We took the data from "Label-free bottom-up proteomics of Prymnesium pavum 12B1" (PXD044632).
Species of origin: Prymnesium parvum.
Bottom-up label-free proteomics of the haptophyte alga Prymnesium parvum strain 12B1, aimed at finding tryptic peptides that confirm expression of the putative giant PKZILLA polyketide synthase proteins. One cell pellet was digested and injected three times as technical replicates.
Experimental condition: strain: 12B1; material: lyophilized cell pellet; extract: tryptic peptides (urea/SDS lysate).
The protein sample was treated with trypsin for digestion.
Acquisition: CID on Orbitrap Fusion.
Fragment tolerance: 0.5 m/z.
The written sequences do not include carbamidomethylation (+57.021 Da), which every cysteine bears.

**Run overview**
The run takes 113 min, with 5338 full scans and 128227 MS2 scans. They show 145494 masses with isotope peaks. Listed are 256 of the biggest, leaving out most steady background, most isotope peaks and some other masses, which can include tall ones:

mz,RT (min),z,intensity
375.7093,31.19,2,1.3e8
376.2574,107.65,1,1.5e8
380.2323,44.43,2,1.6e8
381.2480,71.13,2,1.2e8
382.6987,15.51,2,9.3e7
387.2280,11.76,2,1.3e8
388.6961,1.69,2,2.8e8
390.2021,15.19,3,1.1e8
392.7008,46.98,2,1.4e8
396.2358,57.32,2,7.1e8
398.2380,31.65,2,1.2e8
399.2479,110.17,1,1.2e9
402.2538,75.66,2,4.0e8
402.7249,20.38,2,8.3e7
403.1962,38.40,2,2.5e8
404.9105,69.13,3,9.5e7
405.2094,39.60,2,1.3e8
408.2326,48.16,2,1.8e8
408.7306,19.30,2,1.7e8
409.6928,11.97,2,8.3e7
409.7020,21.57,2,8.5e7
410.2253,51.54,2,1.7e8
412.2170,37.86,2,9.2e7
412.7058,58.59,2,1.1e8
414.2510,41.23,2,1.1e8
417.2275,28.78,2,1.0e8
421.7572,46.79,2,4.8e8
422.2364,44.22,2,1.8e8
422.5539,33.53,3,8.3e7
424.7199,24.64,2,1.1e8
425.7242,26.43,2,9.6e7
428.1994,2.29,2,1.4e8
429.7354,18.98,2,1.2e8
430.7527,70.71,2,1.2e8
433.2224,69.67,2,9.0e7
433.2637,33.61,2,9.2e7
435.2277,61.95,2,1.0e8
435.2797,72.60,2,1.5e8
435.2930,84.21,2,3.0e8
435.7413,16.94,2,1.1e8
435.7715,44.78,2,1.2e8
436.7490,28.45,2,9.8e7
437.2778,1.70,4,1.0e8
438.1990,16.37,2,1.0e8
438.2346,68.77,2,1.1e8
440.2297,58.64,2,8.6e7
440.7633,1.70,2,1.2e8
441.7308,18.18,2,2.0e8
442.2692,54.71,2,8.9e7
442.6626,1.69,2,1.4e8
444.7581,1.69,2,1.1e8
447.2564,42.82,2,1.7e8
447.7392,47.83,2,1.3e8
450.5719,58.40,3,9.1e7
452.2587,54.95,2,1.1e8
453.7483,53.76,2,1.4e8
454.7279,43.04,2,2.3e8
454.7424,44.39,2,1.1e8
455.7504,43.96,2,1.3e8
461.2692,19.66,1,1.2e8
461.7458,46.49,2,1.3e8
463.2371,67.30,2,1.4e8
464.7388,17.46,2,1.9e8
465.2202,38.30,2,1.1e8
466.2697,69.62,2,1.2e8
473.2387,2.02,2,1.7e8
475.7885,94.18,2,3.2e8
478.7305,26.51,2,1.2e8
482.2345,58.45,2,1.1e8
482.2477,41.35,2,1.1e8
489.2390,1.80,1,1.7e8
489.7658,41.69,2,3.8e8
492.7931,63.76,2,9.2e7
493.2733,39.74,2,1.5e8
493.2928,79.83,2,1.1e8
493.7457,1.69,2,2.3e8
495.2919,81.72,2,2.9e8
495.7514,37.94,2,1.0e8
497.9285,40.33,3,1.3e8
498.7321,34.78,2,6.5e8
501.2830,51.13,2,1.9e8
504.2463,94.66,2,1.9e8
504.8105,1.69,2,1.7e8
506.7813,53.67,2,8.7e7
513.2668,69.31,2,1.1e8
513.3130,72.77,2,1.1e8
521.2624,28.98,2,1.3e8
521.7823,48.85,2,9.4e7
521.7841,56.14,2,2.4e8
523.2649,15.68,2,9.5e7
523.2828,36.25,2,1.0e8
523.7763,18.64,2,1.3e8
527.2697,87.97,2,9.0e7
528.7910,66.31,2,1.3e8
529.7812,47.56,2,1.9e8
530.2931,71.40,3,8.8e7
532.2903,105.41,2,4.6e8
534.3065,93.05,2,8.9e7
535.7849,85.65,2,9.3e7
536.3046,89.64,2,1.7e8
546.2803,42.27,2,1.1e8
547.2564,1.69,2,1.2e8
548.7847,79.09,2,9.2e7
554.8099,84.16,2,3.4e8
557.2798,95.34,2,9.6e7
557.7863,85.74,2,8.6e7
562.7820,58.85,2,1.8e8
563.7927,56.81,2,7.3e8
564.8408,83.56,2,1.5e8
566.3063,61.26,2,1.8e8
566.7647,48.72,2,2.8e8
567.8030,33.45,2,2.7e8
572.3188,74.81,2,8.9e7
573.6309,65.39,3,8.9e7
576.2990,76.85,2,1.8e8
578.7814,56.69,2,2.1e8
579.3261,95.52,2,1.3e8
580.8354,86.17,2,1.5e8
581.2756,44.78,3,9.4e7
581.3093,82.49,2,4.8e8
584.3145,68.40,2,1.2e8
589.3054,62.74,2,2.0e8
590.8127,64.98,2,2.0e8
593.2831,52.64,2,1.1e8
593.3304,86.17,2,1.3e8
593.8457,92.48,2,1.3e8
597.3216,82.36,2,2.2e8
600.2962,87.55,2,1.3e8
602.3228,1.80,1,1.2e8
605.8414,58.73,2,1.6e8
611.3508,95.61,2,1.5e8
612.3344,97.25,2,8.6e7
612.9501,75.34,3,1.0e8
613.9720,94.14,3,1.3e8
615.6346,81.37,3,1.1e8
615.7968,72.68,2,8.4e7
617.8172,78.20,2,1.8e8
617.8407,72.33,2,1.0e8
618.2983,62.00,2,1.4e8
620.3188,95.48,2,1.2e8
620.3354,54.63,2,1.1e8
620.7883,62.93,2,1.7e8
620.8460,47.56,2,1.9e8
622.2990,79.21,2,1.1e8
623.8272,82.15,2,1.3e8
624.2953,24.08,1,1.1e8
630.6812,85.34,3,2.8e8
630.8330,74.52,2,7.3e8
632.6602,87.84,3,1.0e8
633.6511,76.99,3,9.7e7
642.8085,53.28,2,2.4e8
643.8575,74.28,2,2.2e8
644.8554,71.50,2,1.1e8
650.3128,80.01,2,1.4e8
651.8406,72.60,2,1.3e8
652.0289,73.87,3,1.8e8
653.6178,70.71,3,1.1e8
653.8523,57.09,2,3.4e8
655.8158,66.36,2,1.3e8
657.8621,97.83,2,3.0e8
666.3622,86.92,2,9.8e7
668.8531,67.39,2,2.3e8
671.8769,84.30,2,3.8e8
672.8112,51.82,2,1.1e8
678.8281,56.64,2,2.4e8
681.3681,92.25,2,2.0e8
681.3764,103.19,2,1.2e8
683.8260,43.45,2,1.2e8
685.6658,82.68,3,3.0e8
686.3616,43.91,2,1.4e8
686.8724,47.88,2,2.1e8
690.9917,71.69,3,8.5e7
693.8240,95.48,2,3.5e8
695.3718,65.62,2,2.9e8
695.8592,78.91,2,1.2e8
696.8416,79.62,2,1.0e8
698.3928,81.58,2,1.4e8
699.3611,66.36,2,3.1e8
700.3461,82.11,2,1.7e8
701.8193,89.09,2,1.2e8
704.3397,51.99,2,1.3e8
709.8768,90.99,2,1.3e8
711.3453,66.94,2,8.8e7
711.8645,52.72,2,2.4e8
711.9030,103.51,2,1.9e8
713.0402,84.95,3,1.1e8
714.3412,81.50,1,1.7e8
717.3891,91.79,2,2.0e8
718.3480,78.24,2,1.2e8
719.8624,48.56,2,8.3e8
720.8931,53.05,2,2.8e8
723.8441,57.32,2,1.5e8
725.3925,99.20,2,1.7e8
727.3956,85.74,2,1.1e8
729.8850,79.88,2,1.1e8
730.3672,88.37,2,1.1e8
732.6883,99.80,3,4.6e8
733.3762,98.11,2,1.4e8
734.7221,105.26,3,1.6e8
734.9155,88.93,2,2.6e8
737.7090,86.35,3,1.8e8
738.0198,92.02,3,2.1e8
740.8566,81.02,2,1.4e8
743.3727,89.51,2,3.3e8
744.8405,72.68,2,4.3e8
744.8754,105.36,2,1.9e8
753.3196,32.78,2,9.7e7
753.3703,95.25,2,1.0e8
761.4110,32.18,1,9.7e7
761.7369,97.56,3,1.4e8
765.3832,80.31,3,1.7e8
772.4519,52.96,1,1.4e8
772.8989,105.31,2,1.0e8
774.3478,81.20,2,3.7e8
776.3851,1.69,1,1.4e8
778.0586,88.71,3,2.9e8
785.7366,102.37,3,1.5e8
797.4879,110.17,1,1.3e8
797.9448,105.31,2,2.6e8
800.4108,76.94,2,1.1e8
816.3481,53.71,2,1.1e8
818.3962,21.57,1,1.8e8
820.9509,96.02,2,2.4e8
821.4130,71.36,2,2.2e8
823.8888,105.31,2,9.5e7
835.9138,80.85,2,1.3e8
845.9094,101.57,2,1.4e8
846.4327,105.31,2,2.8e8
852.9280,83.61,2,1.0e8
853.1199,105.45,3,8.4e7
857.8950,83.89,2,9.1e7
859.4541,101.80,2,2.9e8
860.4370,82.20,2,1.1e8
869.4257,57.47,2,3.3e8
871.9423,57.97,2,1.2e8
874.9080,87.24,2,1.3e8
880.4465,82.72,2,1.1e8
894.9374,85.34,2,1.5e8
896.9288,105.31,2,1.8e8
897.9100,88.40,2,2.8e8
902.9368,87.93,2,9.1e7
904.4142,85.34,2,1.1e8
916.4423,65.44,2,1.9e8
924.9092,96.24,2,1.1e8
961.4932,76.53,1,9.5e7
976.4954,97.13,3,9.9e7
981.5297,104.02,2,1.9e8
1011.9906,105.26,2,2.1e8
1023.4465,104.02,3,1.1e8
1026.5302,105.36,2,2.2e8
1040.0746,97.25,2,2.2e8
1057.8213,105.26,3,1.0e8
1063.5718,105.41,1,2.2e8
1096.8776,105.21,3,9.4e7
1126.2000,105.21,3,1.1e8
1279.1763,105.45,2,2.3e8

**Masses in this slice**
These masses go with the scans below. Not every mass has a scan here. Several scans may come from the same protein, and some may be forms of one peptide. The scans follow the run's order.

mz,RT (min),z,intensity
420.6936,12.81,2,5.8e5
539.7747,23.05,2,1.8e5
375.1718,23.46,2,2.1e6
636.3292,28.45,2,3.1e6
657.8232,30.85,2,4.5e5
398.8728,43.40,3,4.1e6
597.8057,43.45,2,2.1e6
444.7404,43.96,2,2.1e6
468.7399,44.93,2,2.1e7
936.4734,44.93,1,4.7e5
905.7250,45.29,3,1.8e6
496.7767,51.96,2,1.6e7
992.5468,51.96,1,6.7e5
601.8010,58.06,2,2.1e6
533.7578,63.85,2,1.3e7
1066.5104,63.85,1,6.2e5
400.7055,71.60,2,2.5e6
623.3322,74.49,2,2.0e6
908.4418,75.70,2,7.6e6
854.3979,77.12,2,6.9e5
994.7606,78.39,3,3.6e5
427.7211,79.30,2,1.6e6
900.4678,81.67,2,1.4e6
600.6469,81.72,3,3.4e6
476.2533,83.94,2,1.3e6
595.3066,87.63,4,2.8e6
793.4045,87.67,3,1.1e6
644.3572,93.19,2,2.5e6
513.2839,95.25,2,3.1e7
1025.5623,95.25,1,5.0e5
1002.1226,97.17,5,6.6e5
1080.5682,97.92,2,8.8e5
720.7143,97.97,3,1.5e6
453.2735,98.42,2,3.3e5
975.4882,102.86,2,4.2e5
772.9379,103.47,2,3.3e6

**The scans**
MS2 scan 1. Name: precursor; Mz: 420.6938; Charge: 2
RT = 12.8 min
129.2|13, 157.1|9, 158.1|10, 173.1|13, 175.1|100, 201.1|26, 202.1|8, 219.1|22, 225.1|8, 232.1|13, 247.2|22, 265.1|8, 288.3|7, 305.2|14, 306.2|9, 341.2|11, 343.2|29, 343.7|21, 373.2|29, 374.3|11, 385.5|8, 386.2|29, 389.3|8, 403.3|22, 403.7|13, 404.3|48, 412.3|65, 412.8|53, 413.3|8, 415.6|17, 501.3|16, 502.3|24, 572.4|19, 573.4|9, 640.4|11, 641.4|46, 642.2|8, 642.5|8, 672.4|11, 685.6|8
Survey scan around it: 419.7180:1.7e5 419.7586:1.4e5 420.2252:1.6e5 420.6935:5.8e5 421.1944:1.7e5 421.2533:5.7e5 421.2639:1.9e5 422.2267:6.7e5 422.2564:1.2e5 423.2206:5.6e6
Rank 1: no peptide assigned

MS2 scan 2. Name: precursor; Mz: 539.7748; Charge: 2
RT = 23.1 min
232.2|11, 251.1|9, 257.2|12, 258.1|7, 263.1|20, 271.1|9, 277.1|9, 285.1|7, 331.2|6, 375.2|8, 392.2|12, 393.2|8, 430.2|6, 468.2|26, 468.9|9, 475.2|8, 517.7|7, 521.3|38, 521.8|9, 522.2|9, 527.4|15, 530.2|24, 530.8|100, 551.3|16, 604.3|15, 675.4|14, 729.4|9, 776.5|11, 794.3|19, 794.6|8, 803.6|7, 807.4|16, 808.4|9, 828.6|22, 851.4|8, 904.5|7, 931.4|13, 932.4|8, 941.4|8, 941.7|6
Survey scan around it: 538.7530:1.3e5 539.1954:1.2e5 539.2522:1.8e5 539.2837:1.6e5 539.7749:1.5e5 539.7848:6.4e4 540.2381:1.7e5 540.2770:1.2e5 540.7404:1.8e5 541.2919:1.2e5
Rank 1: SSGATASSVVGR
P(correct): 99%
Alternatives: none found
Fragment matches: 530.8 parent-18^2 | 604.3 y(6) | 675.4 y(7) | 776.5 y(8) | 232.2 y(2) or b(3) | 475.2 b(6) | 285.1 b(4)-18 | 331.2 y(3) | 430.2 y(4)

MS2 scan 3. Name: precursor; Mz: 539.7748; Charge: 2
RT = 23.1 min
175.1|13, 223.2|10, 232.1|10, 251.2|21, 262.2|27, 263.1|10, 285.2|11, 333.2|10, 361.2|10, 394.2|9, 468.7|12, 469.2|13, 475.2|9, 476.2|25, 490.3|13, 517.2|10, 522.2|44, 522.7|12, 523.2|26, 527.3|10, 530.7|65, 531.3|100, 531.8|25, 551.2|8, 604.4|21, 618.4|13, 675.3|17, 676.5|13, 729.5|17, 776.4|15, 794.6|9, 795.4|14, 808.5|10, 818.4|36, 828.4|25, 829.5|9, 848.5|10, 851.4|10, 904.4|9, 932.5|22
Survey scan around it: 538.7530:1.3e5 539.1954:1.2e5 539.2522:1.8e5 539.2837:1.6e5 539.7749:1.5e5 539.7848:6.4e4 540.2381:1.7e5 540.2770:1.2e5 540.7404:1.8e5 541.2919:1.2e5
The same precursor as scan 2 and at about the same time. The peaks in common include that scan's b(6), y(6), y(7) and y(8).
Rank 1: SSGATASSVVGR
P(correct): 99%
Alternatives: none found
Fragment matches: 530.7 parent-18^2 | 604.4 y(6) | 675.3 y(7) | 776.4 y(8) | 175.1 b(2) or y(1) | 285.2 b(4)-18 | 232.1 b(3) or y(2) | 517.2 y(5) | 475.2 b(6) | 904.4 y(10) or b(11)

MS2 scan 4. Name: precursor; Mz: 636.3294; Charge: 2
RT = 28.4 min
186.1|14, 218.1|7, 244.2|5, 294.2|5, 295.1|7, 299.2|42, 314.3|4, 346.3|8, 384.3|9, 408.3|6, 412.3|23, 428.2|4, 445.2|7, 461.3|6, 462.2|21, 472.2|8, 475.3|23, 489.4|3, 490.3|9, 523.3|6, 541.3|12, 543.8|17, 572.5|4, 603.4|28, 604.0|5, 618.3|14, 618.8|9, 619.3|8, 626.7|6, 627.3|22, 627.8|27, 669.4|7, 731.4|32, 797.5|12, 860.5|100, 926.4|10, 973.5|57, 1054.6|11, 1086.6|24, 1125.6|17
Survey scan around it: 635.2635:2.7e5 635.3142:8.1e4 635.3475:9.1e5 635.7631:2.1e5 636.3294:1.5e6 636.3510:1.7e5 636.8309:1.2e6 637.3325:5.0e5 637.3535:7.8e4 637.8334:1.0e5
Rank 1: GQLIEQQEQAK
P(correct): 99%
Alternatives: none found
Fragment matches: 860.5 y(7) | 973.5 y(8) | 299.2 b(3) | 731.4 y(6) | 603.4 y(5) | 1086.6 y(9) | 412.3 b(4) | 475.3 y(4) | 627.3 parent-18^2 | 543.8 y(9)^2 | 1125.6 b(10) | 186.1 b(2) | 541.3 b(5) | 797.5 b(7) | 1054.6 b(9) | 926.4 b(8) | 384.3 a(4) | 346.3 y(3) | 218.1 y(2) | 669.4 b(6) | 523.3 b(5)-18

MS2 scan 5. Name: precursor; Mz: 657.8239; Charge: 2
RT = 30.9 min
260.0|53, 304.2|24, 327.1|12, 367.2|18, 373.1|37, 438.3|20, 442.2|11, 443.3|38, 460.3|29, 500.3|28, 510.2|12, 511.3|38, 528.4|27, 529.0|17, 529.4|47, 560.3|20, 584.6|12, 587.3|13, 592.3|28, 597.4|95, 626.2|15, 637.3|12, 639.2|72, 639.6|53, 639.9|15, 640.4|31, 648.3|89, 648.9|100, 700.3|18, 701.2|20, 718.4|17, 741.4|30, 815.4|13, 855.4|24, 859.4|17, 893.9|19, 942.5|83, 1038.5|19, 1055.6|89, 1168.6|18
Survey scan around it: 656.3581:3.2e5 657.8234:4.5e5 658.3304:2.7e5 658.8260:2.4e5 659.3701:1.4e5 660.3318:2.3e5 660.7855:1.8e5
Rank 1: MQLSNSGPPQQK
P(correct): 99%
Alternatives: none found
Fragment matches: 648.9 parent-18^2 | 597.4 y(5) | 1055.6 y(10) | 942.5 y(9) | 260.0 b(2) | 443.3 b(4)-17 | 373.1 b(3) | 741.4 y(7) | 460.3 b(4) | 592.3 y(11)^2 | 500.3 y(4) | 528.4 y(10)^2 | 855.4 y(8) | 1038.5 y(10)-17 | 1168.6 b(11) | 700.3 b(7)-18 | 718.4 b(7) | 815.4 b(8) | 637.3 y(6)-17 | 442.2 b(4)-18

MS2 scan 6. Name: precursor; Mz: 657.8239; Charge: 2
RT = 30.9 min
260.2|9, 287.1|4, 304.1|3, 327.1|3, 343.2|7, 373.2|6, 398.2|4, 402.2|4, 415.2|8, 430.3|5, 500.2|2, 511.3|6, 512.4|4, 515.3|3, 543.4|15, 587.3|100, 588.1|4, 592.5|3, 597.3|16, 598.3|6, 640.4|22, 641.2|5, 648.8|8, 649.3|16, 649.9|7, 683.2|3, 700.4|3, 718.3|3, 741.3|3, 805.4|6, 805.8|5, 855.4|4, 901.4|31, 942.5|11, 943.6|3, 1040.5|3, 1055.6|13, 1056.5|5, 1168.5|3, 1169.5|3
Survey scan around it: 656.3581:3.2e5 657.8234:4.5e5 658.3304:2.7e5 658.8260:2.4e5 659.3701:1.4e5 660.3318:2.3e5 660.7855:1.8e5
The same precursor as scan 5 and at about the same time. The peaks in common include scan 5's b(11), y(4), y(5), y(7), y(8), y(9), y(10) and y(11)^2.
Rank 1: MQLSNSGPPQQK
P(correct): 99%
Alternatives: none found
Fragment matches: 597.3 y(5) | 1055.6 y(10) | 942.5 y(9) | 260.2 b(2) | 648.8 parent-18^2 | 598.3 y(5) 13C | 373.2 b(3) | 1056.5 y(10) 13C | 855.4 y(8) | 1168.5 b(11) | 718.3 b(7) | 700.4 b(7)-18 | 741.3 y(7) | 1040.5 b(10) | 943.6 y(9) 13C | 1169.5 b(11) 13C | 592.5 y(11)^2 | 500.2 y(4)

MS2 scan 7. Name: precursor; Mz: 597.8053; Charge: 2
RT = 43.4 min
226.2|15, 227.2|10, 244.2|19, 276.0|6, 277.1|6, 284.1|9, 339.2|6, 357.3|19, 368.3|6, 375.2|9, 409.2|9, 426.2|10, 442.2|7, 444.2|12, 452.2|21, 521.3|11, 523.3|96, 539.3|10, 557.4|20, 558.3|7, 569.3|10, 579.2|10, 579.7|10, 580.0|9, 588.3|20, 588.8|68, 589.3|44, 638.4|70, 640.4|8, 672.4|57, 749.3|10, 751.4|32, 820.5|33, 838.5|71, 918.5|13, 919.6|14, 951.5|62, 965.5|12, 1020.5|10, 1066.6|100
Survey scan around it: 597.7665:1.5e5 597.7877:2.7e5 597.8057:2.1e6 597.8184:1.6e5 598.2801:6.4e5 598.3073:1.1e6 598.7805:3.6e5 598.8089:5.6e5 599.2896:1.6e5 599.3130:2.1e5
Rank 1: KDLSIDAGGYR
P(correct): 99%
Alternatives: none found
Fragment matches: 1066.6 y(10) | 523.3 y(5) | 838.5 y(8) | 638.4 y(6) | 588.8 parent-18^2 | 951.5 y(9) | 672.4 b(6) | 751.4 y(7) | 452.2 y(4) | 557.4 b(5) | 357.3 b(3) | 244.2 b(2) | 226.2 b(2)-18 | 444.2 b(4) | 539.3 b(5)-18 | 1020.5 b(10) | 426.2 b(4)-18 | 558.3 b(5) 13C | 339.2 b(3)-18

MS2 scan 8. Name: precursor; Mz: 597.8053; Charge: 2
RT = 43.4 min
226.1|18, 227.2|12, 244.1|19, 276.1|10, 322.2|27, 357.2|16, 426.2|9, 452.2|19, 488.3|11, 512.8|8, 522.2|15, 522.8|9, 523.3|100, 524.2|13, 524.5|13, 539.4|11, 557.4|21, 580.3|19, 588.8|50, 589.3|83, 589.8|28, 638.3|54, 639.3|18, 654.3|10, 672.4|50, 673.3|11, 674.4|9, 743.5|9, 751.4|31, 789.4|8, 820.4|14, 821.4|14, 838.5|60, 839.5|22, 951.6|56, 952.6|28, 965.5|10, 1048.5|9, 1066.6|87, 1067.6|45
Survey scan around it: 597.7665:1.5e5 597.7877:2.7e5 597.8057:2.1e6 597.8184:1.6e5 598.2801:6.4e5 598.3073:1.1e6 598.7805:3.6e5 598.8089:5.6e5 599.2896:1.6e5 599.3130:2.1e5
Same precursor as scan 7 and at about the same time. The peaks in common include that scan's b(6), y(4), y(5), y(6), y(7), y(8), y(9) and y(10).
Rank 1: KDLSIDAGGYR
P(correct): 99%
Alternatives: none found
Fragment matches: 523.3 y(5) | 1066.6 y(10) | 589.3 parent-18^2 | 838.5 y(8) | 951.6 y(9) | 638.3 y(6) | 672.4 b(6) | 1067.6 y(10) 13C | 751.4 y(7) | 952.6 y(9) 13C | 557.4 b(5) | 244.1 b(2) | 452.2 y(4) | 639.3 y(6) 13C | 226.1 b(2)-18 | 357.2 b(3) | 524.2 y(5) 13C | 539.4 b(5)-18 | 673.3 b(6) 13C | 654.3 b(6)-18 | 743.5 b(7) | 426.2 b(4)-18 | 1048.5 y(10)-18

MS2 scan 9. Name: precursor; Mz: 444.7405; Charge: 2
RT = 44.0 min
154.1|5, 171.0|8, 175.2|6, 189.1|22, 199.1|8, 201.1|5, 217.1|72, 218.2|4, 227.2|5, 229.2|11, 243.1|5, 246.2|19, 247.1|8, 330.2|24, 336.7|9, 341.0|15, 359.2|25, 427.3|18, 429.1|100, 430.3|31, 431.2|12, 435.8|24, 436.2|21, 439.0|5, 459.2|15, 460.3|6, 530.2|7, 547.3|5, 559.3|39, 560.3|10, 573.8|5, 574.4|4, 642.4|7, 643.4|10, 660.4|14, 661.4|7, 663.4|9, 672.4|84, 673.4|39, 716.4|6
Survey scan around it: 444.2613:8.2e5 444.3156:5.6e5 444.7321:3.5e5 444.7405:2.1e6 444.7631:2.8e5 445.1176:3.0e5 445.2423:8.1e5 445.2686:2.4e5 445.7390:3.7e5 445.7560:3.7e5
Rank 1: SELEAIAR
P(correct): 99%
Alternatives: none found
Fragment matches: 672.4 y(6) | 217.1 b(2) | 559.3 y(5) | 673.4 y(6) 13C | 430.3 y(4) | 359.2 y(3) | 435.8 parent-18^2 | 330.2 b(3) | 189.1 a(2) | 246.2 y(2) | 459.2 b(4) | 431.2 y(4) 13C | 229.2 y(2)-17 | 643.4 b(6) | 560.3 y(5) 13C | 336.7 y(6)^2 | 199.1 b(2)-18 | 530.2 b(5) | 460.3 b(4) 13C | 175.2 y(1)

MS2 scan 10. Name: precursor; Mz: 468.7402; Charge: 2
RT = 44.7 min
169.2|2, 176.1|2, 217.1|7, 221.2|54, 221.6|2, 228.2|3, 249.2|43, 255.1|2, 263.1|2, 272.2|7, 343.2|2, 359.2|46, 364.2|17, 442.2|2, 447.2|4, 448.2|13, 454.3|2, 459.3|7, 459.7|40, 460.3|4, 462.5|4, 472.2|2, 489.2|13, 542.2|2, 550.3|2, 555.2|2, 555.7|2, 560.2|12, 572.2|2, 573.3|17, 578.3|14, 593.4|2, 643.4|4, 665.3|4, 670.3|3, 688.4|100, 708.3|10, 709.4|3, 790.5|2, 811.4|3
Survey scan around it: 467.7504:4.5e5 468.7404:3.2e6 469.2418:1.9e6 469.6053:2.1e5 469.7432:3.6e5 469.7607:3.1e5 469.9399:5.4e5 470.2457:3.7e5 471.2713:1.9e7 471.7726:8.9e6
Rank 1: TFDTISPR
P(correct): 99%
Alternatives: none found
Fragment matches: 688.4 y(6) | 221.2 a(2) | 359.2 y(3) | 249.2 b(2) | 459.7 parent-18^2 | 573.3 y(5) | 364.2 b(3) | 578.3 b(5) | 448.2 b(4)-17 | 560.2 b(5)-18 | 272.2 y(2) | 447.2 b(4)-18 | 665.3 b(6) | 670.3 y(6)-18 | 472.2 y(4) | 550.3 a(5) | 255.1 y(2)-17 | 454.3 y(4)-18

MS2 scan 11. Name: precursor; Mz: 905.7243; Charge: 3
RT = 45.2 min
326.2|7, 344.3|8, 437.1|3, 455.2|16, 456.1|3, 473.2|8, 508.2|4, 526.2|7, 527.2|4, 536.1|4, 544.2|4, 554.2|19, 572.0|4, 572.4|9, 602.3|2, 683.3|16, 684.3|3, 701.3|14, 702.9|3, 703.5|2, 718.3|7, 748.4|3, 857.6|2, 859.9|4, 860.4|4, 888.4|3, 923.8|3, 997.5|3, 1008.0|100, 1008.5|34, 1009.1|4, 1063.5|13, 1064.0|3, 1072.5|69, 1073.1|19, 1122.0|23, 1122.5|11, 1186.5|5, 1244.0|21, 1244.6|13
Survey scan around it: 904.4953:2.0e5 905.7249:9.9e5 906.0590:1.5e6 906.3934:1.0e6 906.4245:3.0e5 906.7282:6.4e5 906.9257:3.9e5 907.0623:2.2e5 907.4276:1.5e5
Rank 1: EVDEVEPAQDAQNEEEGKPESEKE
P(correct): 90%
Alternatives: none found
Fragment matches: 1008.0 y(18)^2 | 1072.5 y(19)^2 | 1122.0 y(20)^2 | 1244.0 y(22)^2 | 554.2 b(5)-18 | 455.2 b(4)-18 | 683.3 b(6)-18 | 701.3 b(6) | 1063.5 y(19)-18^2 | 572.4 b(5) | 344.3 b(3) | 473.2 b(4) | 718.3 y(6) | 326.2 b(3)-18 | 1186.5 y(21)^2 | 859.9 y(15)^2 | 684.3 b(6)-18 13C | 997.5 b(9) | 923.8 y(16)^2 | 456.1 b(4)-18 13C | 702.9 y(12)^2

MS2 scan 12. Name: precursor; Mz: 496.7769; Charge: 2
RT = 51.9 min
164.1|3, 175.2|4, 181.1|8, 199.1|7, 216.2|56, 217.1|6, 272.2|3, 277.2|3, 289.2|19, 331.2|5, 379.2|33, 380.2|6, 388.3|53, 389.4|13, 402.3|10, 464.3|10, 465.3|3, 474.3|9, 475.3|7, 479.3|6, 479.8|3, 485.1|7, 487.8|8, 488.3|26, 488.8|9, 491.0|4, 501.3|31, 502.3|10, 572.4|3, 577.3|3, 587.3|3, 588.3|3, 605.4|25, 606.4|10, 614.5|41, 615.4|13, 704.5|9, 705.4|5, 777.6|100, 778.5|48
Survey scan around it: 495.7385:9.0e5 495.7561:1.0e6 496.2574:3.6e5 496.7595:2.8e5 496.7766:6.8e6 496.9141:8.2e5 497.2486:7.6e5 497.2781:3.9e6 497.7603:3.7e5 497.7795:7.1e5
Rank 1: SQYLIVNR
P(correct): 99%
Alternatives: none found
Fragment matches: 777.6 y(6) | 216.2 b(2) | 388.3 y(3) | 778.5 y(6) 13C | 614.5 y(5) | 379.2 b(3) | 501.3 y(4) | 605.4 b(5) | 289.2 y(2) | 389.4 y(3) 13C | 615.4 y(5) 13C | 464.3 a(4) | 502.3 y(4) 13C | 606.4 b(5) 13C | 474.3 b(4)-18 | 704.5 b(6) | 199.1 b(2)-17 | 380.2 b(3) 13C | 705.4 b(6) 13C | 175.2 y(1) | 272.2 y(2)-17 | 587.3 b(5)-18

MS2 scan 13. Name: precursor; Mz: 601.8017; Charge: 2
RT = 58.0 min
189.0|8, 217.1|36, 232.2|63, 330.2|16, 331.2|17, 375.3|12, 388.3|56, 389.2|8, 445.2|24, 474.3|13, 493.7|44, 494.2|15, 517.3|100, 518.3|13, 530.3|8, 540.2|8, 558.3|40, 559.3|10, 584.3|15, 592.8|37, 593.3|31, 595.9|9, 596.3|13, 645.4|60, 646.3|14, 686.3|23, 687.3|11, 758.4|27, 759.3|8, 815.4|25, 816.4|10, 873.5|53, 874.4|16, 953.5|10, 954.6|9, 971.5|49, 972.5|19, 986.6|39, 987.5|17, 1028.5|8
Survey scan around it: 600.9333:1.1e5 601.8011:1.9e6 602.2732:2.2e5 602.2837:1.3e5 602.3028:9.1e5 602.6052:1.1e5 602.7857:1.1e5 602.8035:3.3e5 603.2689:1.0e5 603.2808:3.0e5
Rank 1: SELDLQEGVGR
P(correct): 99%
Alternatives: none found
Fragment matches: 517.3 y(5) | 232.2 y(2) | 645.4 y(6) | 388.3 y(4) | 873.5 y(8) | 971.5 b(9) | 493.7 y(9)^2 | 558.3 b(5) | 986.6 y(9) | 592.8 parent-18^2 | 217.1 b(2) | 758.4 y(7) | 815.4 b(7) | 445.2 b(4) | 686.3 b(6) | 972.5 b(9) 13C | 331.2 y(3) | 987.5 y(9) 13C | 874.4 y(8) 13C | 330.2 b(3) | 646.3 y(6) 13C | 518.3 y(5) 13C | 687.3 b(6) 13C | 559.3 b(5) 13C | 953.5 b(9)-18 | 816.4 b(7) 13C | 189.0 a(2) | 759.3 y(7) 13C | 389.2 y(4) 13C | 530.3 a(5) | 540.2 b(5)-18 | 1028.5 b(10)

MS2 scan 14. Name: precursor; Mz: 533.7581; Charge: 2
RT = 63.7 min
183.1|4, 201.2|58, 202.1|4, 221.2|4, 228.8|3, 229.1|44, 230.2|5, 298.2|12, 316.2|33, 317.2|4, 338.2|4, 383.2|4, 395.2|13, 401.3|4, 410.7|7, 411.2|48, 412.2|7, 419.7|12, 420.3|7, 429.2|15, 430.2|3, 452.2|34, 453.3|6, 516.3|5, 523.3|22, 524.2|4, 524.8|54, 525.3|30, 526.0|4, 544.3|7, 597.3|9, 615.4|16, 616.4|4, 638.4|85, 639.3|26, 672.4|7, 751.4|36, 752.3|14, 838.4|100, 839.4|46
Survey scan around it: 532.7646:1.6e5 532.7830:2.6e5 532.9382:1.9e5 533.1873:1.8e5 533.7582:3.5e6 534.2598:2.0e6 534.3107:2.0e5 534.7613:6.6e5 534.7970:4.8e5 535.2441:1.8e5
Against scan 7, the neutral mass is about 128.09 Da lighter. The peaks in common include that scan's y(4), y(5), y(6), y(7) and y(8). Moved by the same mass: that scan's b(3) to 229.1 (b(2) here), b(4) to 316.2 (b(3) here), b(5) to 429.2 (b(4) here), b(6) to 544.3 (b(5) here).
Rank 1: DLSIDAGGYR
P(correct): 99%
Alternatives: none found
Fragment matches: 838.4 y(8) | 638.4 y(6) | 201.2 a(2) | 524.8 parent-18^2 | 411.2 b(4)-18 | 839.4 y(8) 13C | 229.1 b(2) | 751.4 y(7) | 452.2 y(4) | 316.2 b(3) | 639.3 y(6) 13C | 523.3 y(5) | 615.4 b(6) | 429.2 b(4) | 752.3 y(7) 13C | 395.2 y(3) | 419.7 y(8)^2 | 298.2 b(3)-18 | 597.3 b(6)-18 | 412.2 b(4)-18 13C | 672.4 b(7) | 544.3 b(5) | 410.7 y(8)-18^2 | 453.3 y(4) 13C | 516.3 a(5) | 524.2 y(5) 13C | 338.2 y(2) | 401.3 a(4) | 616.4 b(6) 13C | 430.2 b(4) 13C

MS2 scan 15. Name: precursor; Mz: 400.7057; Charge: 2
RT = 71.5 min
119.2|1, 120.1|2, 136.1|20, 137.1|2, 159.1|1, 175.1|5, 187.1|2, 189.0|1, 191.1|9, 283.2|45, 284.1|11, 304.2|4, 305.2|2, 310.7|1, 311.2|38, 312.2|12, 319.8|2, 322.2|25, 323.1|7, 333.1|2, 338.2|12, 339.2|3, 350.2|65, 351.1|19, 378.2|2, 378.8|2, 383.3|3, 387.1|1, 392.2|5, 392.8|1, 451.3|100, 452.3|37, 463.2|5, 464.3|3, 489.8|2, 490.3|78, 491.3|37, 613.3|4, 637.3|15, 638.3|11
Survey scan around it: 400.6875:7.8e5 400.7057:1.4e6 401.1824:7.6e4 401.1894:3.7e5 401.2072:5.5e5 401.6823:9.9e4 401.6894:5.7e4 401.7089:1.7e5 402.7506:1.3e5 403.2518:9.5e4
Rank 1: none found

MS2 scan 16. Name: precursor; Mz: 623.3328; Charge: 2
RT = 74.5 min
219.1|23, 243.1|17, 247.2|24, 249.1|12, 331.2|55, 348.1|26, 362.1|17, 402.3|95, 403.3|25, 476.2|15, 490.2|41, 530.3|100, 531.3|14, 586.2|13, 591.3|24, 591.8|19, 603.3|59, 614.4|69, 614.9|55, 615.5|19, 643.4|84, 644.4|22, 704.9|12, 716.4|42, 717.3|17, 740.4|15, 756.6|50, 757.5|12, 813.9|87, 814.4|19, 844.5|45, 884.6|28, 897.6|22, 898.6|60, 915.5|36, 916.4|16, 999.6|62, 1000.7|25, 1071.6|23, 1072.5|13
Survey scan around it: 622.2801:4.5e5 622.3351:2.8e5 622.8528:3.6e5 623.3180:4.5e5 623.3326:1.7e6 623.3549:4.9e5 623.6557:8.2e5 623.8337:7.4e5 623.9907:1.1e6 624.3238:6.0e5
Rank 1: M[Oxidation]VDQLLQAGVR
P(correct): 99%
Alternatives: none found
Fragment matches: 530.3 y(5) | 402.3 y(4) | 643.4 y(6) | 614.4 parent-18^2 | 999.6 y(9) | 603.3 b(5) | 331.2 y(3) | 756.6 y(7) | 844.5 b(7) | 716.4 b(6) | 490.2 b(4) | 915.5 b(8) | 884.6 y(8) | 1000.7 y(9) 13C | 403.3 y(4) 13C | 247.2 b(2) | 219.1 a(2) | 1071.6 b(10) | 644.4 y(6) 13C | 362.1 b(3) | 717.3 b(6) 13C | 916.4 b(8) 13C | 531.3 y(5) 13C | 1072.5 b(10) 13C | 757.5 y(7) 13C

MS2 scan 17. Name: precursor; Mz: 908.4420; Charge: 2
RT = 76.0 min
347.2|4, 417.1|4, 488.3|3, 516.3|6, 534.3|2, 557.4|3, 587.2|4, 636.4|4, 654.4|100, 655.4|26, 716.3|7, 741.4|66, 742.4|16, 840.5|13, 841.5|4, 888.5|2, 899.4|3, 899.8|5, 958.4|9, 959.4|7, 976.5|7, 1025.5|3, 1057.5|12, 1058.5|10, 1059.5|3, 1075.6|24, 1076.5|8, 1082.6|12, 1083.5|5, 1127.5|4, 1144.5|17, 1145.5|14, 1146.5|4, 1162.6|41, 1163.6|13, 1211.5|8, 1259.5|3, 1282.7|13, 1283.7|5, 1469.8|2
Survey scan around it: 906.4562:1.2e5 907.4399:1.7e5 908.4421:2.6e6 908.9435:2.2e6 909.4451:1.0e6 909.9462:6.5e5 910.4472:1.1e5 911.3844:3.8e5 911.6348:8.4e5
Rank 1: EGTFVAEGNAVSPPLDGR
P(correct): 99%
Alternatives: none found
Fragment matches: 654.4 y(6) | 741.4 y(7) | 1162.6 b(12) | 655.4 y(6) 13C | 1075.6 b(11) | 1144.5 b(12)-18 | 742.4 y(7) 13C | 1163.6 b(12) 13C | 840.5 y(8) | 1282.7 y(13) | 1057.5 b(11)-18 | 1082.6 y(11) | 958.4 b(10)-18 | 1211.5 y(12) | 1076.5 b(11) 13C | 976.5 b(10) | 716.3 b(7)-18 | 516.3 b(5)-18 | 1083.5 y(11) 13C | 1283.7 y(13) 13C | 587.2 b(6)-18 | 347.2 y(3) | 636.4 y(6)-18 | 417.1 b(4)-18 | 841.5 y(8) 13C | 1025.5 y(10) | 1259.5 b(13) | 557.4 y(5) | 1469.8 b(15) | 888.5 b(9)-17 | 534.3 b(5)

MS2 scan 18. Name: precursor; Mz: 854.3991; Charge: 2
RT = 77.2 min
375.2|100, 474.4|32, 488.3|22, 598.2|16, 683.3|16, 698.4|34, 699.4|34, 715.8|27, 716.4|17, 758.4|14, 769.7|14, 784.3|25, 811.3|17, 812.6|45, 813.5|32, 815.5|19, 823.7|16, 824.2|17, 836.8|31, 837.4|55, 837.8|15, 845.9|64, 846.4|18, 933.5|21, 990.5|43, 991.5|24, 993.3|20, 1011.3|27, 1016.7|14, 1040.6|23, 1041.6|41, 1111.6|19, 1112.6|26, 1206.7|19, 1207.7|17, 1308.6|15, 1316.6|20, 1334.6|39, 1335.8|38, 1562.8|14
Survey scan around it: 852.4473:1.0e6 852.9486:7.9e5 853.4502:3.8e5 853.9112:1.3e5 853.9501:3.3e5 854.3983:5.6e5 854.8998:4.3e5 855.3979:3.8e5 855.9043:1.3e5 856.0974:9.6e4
Rank 1: YDCSAADINPIGGINK
P(correct): 90%
Alternatives: none found
Fragment matches: 845.9 parent-18^2 | 812.6 y(8) | 1334.6 b(13) | 1335.8 b(13) 13C | 698.4 y(7) | 715.8 y(14)^2 | 1040.6 y(10) | 488.3 y(5) | 1316.6 b(13)-18 | 993.3 b(9)-17 | 1111.6 y(11)

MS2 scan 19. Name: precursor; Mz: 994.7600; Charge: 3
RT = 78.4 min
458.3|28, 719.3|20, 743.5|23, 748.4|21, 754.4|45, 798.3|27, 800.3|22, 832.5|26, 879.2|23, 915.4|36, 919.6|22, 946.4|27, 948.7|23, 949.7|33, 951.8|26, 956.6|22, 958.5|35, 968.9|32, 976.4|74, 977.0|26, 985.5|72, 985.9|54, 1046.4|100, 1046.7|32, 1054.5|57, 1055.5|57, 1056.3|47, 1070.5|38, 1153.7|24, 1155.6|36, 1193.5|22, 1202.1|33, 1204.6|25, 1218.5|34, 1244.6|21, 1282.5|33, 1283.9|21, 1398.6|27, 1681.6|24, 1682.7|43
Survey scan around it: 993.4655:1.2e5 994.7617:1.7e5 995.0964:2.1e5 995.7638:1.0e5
Rank 1: QACSDPNAASAESSSATEATPANCLSWAK
P(correct): 60%
Alternatives: none found
Fragment matches: 1046.4 y(9) | 985.5 b(10)-17 | 1070.5 y(21)^2 | 915.4 b(9) | 1218.5 y(11) | 949.7 y(8) | 968.9 b(20)^2 | 458.3 b(9)^2 | 946.4 y(18)-18^2 | 1153.7 y(23)-18^2

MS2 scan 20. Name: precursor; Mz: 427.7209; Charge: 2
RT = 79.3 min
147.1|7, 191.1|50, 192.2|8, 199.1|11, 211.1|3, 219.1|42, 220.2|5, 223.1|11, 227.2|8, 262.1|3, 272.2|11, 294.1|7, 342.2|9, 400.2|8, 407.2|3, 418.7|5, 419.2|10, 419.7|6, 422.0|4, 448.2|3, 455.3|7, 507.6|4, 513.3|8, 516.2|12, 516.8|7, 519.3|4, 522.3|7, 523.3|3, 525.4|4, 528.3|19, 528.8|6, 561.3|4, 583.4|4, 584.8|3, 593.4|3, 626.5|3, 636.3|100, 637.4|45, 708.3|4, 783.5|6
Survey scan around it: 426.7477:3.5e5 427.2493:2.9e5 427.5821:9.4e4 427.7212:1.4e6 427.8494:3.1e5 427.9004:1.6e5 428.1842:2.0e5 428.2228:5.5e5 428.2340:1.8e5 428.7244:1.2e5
Rank 1: AFNDLFK
P(correct): 99%
Alternatives: none found
Fragment matches: 636.3 y(5) | 191.1 a(2) | 637.4 y(5) 13C | 219.1 b(2) | 522.3 y(4) | 294.1 y(2) | 147.1 y(1) | 783.5 y(6) | 418.7 parent-18^2 | 561.3 b(5) | 708.3 b(6) | 448.2 b(4) | 523.3 y(4) 13C | 407.2 y(3)

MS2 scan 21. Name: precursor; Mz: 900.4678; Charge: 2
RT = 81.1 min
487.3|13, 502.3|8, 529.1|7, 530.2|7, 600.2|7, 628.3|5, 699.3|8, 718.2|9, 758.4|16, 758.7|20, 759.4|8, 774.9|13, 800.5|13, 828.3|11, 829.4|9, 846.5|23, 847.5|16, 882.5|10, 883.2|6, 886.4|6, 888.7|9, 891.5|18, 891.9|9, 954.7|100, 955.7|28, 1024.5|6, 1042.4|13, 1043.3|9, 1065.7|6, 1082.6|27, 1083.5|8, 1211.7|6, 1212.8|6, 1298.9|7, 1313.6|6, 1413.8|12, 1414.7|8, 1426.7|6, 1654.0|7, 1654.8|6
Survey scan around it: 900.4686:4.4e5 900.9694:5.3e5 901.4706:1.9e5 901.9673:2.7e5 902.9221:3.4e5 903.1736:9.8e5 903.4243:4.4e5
Rank 1: AESVDSEQPVGTILQVK
P(correct): 99%
Alternatives: none found
Fragment matches: 954.7 y(9) | 955.7 y(9) 13C | 1082.6 y(10) | 846.5 b(8) | 758.7 y(7) | 891.5 parent-18^2 | 847.5 b(8) 13C | 800.5 y(15)^2 | 1042.4 b(10) | 487.3 y(4) | 1413.8 y(13) | 828.3 b(8)-18 | 1043.3 b(10) 13C | 718.2 b(7) | 1083.5 y(10) 13C | 502.3 b(5) | 1414.7 y(13) 13C | 600.2 y(5) | 1298.9 y(12) | 1654.0 b(16) | 1065.7 y(10)-17 | 1426.7 b(14) | 1024.5 b(10)-18 | 1313.6 b(13) | 1211.7 y(11)

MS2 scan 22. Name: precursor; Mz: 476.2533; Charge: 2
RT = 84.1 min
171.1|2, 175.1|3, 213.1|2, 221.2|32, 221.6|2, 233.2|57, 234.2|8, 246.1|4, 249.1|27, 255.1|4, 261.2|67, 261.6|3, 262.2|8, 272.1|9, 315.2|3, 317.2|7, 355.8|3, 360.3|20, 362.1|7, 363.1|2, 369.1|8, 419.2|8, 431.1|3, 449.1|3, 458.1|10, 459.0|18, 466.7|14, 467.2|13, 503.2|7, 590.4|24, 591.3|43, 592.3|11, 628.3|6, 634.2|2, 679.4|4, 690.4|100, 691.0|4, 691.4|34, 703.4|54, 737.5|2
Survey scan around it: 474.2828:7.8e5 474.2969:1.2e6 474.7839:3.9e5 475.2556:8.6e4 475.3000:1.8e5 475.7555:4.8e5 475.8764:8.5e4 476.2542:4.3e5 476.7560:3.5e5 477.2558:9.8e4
Rank 1: TFLSWAAR
P(correct): 99%
Alternatives: none found
Fragment matches: 703.4 y(6) | 221.2 a(2) | 249.1 b(2) | 590.4 y(5) | 467.2 parent-18^2 | 503.2 y(4) | 362.1 b(3) | 317.2 y(3) | 246.1 y(2) | 175.1 y(1)

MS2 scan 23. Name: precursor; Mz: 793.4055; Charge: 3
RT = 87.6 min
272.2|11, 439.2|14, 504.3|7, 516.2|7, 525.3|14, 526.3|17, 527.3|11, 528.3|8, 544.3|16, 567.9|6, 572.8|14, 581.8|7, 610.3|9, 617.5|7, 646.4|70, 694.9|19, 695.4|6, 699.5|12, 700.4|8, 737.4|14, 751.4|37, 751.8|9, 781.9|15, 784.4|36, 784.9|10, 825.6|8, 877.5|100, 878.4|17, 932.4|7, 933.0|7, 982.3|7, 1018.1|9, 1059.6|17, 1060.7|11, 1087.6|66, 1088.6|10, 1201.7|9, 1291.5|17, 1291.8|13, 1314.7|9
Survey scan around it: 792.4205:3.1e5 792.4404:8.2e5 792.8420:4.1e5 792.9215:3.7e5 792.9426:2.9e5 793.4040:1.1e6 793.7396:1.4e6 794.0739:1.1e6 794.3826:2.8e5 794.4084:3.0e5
Rank 1: IFNEHALHSIEPLPYLDNQK
P(correct): 90%
Alternatives: none found
Fragment matches: 877.5 y(7) | 646.4 b(11)^2 | 1087.6 y(9) | 751.4 b(13)^2 | 694.9 b(12)^2 | 878.4 y(7) 13C | 1291.5 b(11) | 1059.6 y(18)^2 | 544.3 y(9)^2 | 572.8 b(10)-18^2 | 439.2 y(7)^2 | 525.3 b(9)^2 | 1088.6 y(9) 13C | 617.5 y(5) | 581.8 b(10)^2

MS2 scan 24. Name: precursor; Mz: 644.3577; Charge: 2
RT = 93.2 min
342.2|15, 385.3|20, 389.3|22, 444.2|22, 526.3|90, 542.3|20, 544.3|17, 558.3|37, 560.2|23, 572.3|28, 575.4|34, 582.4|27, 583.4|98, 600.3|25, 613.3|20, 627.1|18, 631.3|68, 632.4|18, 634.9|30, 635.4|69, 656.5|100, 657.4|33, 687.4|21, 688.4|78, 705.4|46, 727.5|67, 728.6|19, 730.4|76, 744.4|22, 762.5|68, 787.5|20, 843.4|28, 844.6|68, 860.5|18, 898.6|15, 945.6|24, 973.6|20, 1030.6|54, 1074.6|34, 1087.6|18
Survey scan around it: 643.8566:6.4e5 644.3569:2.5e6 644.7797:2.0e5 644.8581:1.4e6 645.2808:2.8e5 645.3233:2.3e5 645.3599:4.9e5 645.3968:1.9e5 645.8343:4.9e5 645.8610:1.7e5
Rank 1: SGLGEGVITDVLK
P(correct): 99%
Alternatives: none found
Fragment matches: 688.4 y(6) | 635.4 parent-18^2 | 844.6 y(8) | 1030.6 y(10) | 575.4 y(5) | 572.3 y(11)^2 or a(7) | 582.4 b(7)-18 | 600.3 b(7) | 444.2 b(5) | 787.5 y(7) | 385.3 y(7)-18^2 | 973.6 y(9) | 342.2 y(3)-17

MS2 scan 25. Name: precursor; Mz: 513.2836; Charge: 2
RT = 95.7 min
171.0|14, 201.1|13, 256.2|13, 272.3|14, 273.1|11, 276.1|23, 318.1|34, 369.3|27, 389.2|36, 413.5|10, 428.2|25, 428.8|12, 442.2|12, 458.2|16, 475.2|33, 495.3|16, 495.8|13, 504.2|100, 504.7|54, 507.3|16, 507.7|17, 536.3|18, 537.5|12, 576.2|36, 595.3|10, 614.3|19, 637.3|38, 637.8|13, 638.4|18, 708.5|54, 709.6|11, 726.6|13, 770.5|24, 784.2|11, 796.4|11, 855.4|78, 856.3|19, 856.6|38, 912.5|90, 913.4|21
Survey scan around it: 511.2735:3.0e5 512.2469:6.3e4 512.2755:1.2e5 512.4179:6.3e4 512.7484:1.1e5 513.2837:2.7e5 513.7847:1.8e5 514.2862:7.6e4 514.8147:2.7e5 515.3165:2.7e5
Rank 1: IGFATFLEK
P(correct): 99%
Alternatives: none found
Fragment matches: 504.2 parent-18^2 | 912.5 y(8) | 855.4 y(7) | 708.5 y(6) | 637.3 y(5) | 389.2 y(3) or b(4) | 318.1 b(3) | 428.2 y(7)^2 | 276.1 y(2) | 913.4 y(8) 13C | 856.3 y(7) 13C | 536.3 y(4) | 171.0 b(2) | 709.6 y(6) 13C

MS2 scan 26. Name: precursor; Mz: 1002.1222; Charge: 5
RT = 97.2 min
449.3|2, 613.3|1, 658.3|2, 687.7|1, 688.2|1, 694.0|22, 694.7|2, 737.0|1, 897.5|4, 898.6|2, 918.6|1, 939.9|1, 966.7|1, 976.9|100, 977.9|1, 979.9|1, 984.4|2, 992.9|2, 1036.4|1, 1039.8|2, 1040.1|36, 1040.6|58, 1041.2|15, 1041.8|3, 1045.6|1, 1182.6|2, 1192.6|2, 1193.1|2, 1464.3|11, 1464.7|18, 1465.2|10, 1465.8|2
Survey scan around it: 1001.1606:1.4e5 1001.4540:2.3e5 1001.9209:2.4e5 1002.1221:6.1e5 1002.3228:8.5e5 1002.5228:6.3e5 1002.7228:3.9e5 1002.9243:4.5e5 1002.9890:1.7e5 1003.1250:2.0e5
Rank 1: unknown

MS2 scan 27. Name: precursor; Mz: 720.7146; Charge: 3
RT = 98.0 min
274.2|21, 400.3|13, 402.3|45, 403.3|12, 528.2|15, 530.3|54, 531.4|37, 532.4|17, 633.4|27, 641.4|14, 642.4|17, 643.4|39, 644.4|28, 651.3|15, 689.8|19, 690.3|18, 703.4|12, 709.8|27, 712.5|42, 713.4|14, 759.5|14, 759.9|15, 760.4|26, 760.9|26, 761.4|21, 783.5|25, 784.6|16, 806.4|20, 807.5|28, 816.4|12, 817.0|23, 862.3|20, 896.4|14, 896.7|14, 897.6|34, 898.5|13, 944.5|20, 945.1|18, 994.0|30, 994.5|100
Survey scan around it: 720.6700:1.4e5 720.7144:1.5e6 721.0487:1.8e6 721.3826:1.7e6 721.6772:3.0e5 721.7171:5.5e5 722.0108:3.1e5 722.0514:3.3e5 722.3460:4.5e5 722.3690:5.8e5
Rank 1: ISQAGALAALSDQQYLQQVR
P(correct): 99%
Alternatives: none found
Fragment matches: 530.3 y(4) | 402.3 y(3) | 712.5 b(8) | 643.4 y(5) | 760.4 y(13)^2 | 783.5 b(9) | 817.0 y(14)^2 | 274.2 y(2) | 806.4 y(6) | 784.6 b(9) 13C | 528.2 b(6) | 713.4 b(8) 13C | 759.5 b(15)^2 | 641.4 b(7) | 400.3 b(4) | 403.3 y(3) 13C

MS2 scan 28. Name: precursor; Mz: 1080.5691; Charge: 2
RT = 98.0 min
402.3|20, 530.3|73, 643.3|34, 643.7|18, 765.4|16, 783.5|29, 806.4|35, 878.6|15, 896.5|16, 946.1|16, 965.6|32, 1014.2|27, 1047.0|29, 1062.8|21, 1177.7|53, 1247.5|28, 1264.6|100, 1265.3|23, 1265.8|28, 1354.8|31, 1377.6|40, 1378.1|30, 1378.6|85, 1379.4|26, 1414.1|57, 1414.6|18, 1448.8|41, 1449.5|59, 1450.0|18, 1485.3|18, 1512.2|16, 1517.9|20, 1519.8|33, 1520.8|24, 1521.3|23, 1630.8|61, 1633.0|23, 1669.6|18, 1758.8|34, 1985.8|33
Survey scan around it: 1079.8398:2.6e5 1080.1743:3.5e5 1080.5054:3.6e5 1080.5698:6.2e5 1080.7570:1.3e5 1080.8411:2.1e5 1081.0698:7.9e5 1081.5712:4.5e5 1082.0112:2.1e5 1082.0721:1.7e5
The same neutral mass as scan 27, at another charge and at about the same time. The peaks in common include scan 27's b(9), y(3), y(4), y(5) and y(6).
Rank 1: ISQAGALAALSDQQYLQQVR
P(correct): 99%
Alternatives: none found
Fragment matches: 1264.6 y(10) | 530.3 y(4) | 1630.8 b(16) | 1177.7 y(9) | 1448.8 y(12) | 1377.6 y(11) | 806.4 y(6) | 643.3 y(5) | 1758.8 b(17) | 1985.8 b(19) | 1519.8 y(13) | 965.6 b(11)-18 | 1354.8 b(14) | 783.5 b(9) | 1247.5 y(10)-17 | 1520.8 y(13) 13C | 1633.0 y(14) | 1062.8 y(8) | 402.3 y(3) | 1517.9 b(15) | 896.5 b(10) | 765.4 b(9)-18 | 878.6 b(10)-18

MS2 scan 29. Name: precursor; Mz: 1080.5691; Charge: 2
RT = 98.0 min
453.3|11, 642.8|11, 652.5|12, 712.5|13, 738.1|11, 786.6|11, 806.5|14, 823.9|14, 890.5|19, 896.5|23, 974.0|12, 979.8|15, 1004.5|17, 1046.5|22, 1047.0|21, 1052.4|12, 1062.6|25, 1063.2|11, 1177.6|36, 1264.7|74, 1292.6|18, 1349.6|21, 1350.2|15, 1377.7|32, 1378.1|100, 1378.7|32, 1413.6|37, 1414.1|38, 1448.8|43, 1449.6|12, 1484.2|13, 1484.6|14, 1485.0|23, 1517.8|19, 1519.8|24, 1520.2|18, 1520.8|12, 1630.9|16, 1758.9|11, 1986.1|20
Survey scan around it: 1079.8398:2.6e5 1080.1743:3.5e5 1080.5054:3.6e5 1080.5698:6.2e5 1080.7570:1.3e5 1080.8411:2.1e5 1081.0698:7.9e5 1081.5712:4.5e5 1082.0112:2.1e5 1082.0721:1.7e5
The same precursor as scan 28 and at about the same time. Shared peaks include that scan's b(19), y(6), y(8), y(9), y(10), y(11), y(12) and y(13).
Rank 1: ISQAGALAALSDQQYLQQVR
P(correct): 99%
Alternatives: none found
Fragment matches: 1264.7 y(10) | 1448.8 y(12) | 1177.6 y(9) | 1377.7 y(11) | 1062.6 y(8) | 1519.8 y(13) | 896.5 b(10) | 1986.1 b(19) | 1517.8 b(15) | 1630.9 b(16) | 806.5 y(6) | 712.5 b(8) | 1449.6 y(12) 13C | 1758.9 b(17)

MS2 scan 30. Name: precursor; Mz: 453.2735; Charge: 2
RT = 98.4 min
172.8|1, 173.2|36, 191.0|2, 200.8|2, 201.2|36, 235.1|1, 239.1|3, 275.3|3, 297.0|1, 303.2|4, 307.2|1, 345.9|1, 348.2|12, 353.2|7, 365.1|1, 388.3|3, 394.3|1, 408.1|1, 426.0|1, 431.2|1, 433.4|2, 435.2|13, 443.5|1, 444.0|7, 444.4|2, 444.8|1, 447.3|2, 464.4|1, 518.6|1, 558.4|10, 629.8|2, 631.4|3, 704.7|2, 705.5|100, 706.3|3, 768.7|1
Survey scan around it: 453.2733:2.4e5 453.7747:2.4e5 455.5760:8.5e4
Rank 1: SLFGLLGAK
P(correct): 98%
Alternatives: none found
Fragment matches: 705.5 y(7) | 201.2 b(2) | 173.2 a(2) | 348.2 b(3) | 558.4 y(6) | 353.2 y(7)^2 | 275.3 y(3) | 388.3 y(4) | 631.4 b(6) | 706.3 y(7) 13C

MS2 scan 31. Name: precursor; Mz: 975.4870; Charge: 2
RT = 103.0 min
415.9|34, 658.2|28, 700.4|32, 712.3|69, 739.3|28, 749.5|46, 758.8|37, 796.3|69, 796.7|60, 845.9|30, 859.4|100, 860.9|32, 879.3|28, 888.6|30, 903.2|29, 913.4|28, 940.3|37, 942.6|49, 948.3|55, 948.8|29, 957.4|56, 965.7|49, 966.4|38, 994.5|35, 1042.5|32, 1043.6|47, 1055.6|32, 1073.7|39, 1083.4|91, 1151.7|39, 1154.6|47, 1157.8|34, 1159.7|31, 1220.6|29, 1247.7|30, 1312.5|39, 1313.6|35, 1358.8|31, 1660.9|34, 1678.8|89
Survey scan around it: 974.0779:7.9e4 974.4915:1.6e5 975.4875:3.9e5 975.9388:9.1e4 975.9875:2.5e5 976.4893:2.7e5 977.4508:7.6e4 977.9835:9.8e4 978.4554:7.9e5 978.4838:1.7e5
Rank 1: VSCSSASDLAIFQQALPR
P(correct): 90%
Alternatives: none found
Fragment matches: 859.4 y(7) | 1678.8 b(16) | 712.3 y(6) | 1043.6 y(9) | 966.4 parent-18^2 | 758.8 y(14)^2 | 1358.8 y(12) | 1220.6 b(12)-18 | 879.3 a(9)

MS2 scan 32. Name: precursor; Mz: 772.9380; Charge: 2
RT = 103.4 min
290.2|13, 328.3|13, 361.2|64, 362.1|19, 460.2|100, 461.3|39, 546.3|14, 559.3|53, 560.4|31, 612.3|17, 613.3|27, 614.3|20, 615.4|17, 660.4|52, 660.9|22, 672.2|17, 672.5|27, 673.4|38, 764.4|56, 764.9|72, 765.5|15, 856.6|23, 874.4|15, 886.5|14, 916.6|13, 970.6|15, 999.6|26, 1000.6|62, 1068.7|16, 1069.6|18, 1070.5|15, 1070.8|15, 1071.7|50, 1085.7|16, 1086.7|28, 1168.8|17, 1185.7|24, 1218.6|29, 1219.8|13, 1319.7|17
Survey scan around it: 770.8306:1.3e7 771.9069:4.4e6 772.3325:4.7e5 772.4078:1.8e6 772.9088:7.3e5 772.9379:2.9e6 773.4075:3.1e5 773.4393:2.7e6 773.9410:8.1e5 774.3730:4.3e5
Rank 1: LLTFANNVLVVADR
P(correct): 99%
Alternatives: none found
Fragment matches: 460.2 y(4) | 764.9 parent-17^2 | 361.2 y(3) | 764.4 parent-18^2 | 559.3 y(5) | 660.4 b(6) | 461.3 y(4) 13C | 672.5 y(6) | 999.6 y(9) | 856.6 b(8)-17 | 362.1 y(3) 13C | 1085.7 b(10) | 1068.7 b(10)-17 | 546.3 b(5) | 328.3 b(3) | 290.2 y(2)

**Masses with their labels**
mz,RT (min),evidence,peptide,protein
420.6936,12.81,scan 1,unassigned,-
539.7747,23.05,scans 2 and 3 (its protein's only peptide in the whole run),SSGATASSVVGR,PX domain-containing protein (A0AB34IRC6) (rests on one peptide)
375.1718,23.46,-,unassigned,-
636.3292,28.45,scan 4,GQLIEQQEQAK,GrpE protein homolog (A0AB34JGC2)
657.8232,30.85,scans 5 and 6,MQLSNSGPPQQK,Uncharacterized protein (A0AB34JIC1)
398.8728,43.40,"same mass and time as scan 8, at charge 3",KDLSIDAGGYR,Amine oxidase (A0AB34JET0)
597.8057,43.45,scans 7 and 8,KDLSIDAGGYR,Amine oxidase (A0AB34JET0)
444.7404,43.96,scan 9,SELEAIAR,Aminotransferase class I/classII large domain-containing protein (A0AB34JYK1)
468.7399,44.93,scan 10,TFDTISPR,Amine oxidase (A0AB34JET0)
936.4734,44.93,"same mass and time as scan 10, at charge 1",TFDTISPR,Amine oxidase (A0AB34JET0)
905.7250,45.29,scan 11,EVDEVEPAQDAQNEEEGKPESEKE,GrpE protein homolog (A0AB34JGC2)
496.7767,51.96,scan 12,SQYLIVNR,Amine oxidase (A0AB34JET0)
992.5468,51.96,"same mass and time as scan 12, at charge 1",SQYLIVNR,Amine oxidase (A0AB34JET0)
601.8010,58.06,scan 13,SELDLQEGVGR,GrpE protein homolog (A0AB34JGC2)
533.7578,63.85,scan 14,DLSIDAGGYR,Amine oxidase (A0AB34JET0)
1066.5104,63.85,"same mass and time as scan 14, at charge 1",DLSIDAGGYR,Amine oxidase (A0AB34JET0)
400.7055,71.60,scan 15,unassigned,-
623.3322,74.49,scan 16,M[Oxidation]VDQLLQAGVR,Amine oxidase (A0AB34JET0)
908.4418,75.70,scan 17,EGTFVAEGNAVSPPLDGR,Amine oxidase (A0AB34JET0)
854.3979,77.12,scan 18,YDCSAADINPIGGINK,Glutamine-dependent NAD(+) synthetase (A0AB34JEL2)
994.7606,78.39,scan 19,QACSDPNAASAESSSATEATPANCLSWAK (uncertain),"ShKT domain-containing protein (A0AB34JY15), if the peptide is right"
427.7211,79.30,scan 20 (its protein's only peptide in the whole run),AFNDLFK,Uncharacterized protein (A0AB34KAZ2) (rests on one peptide)
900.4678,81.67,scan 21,AESVDSEQPVGTILQVK,GrpE protein homolog (A0AB34JGC2)
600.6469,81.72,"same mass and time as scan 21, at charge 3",AESVDSEQPVGTILQVK,GrpE protein homolog (A0AB34JGC2)
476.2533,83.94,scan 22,TFLSWAAR,Glutamine-dependent NAD(+) synthetase (A0AB34JEL2)
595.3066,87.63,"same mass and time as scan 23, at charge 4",IFNEHALHSIEPLPYLDNQK,Amine oxidase (A0AB34JET0)
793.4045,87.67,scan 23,IFNEHALHSIEPLPYLDNQK,Amine oxidase (A0AB34JET0)
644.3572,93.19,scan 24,SGLGEGVITDVLK,Amine oxidase (A0AB34JET0)
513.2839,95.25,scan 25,IGFATFLEK,Amine oxidase (A0AB34JET0)
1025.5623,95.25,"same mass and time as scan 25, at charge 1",IGFATFLEK,Amine oxidase (A0AB34JET0)
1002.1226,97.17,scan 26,unassigned,-
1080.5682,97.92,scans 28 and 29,ISQAGALAALSDQQYLQQVR,Aminotransferase class I/classII large domain-containing protein (A0AB34JYK1)
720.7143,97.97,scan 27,ISQAGALAALSDQQYLQQVR,Aminotransferase class I/classII large domain-containing protein (A0AB34JYK1)
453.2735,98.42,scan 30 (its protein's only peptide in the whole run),SLFGLLGAK,Uncharacterized protein (A0AB34J9V0) (rests on one peptide)
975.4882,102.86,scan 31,VSCSSASDLAIFQQALPR,Aminotransferase class I/classII large domain-containing protein (A0AB34JYK1)
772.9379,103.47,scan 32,LLTFANNVLVVADR,Amine oxidase (A0AB34JET0)

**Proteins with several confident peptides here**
- Scans 4, 11, 13 and 21: 4 peptides of GrpE protein homolog (AB1Y20_021908, A0AB34JGC2). These scans cover residues 100-110, 133-143, 211-227 and 259-282 of its 282 residues.
- Scans 7, 8, 10, 12, 14, 16, 17, 23, 24, 25 and 32: 10 peptides of Amine oxidase (AB1Y20_022951, A0AB34JET0). These scans cover residues 144-170, 196-249, 307-324 and 600-612 of its 719 residues.
- Scans 9, 27, 28, 29 and 31: 3 peptides of Aminotransferase class I/classII large domain-containing protein (AB1Y20_015718, A0AB34JYK1). These scans cover residues 275-294, 302-309 and 362-379 of its 390 residues.
- Scans 18 and 22: 2 peptides of Glutamine-dependent NAD(+) synthetase (AB1Y20_022851, A0AB34JEL2). These scans cover residues 552-567 and 572-579 of its 717 residues.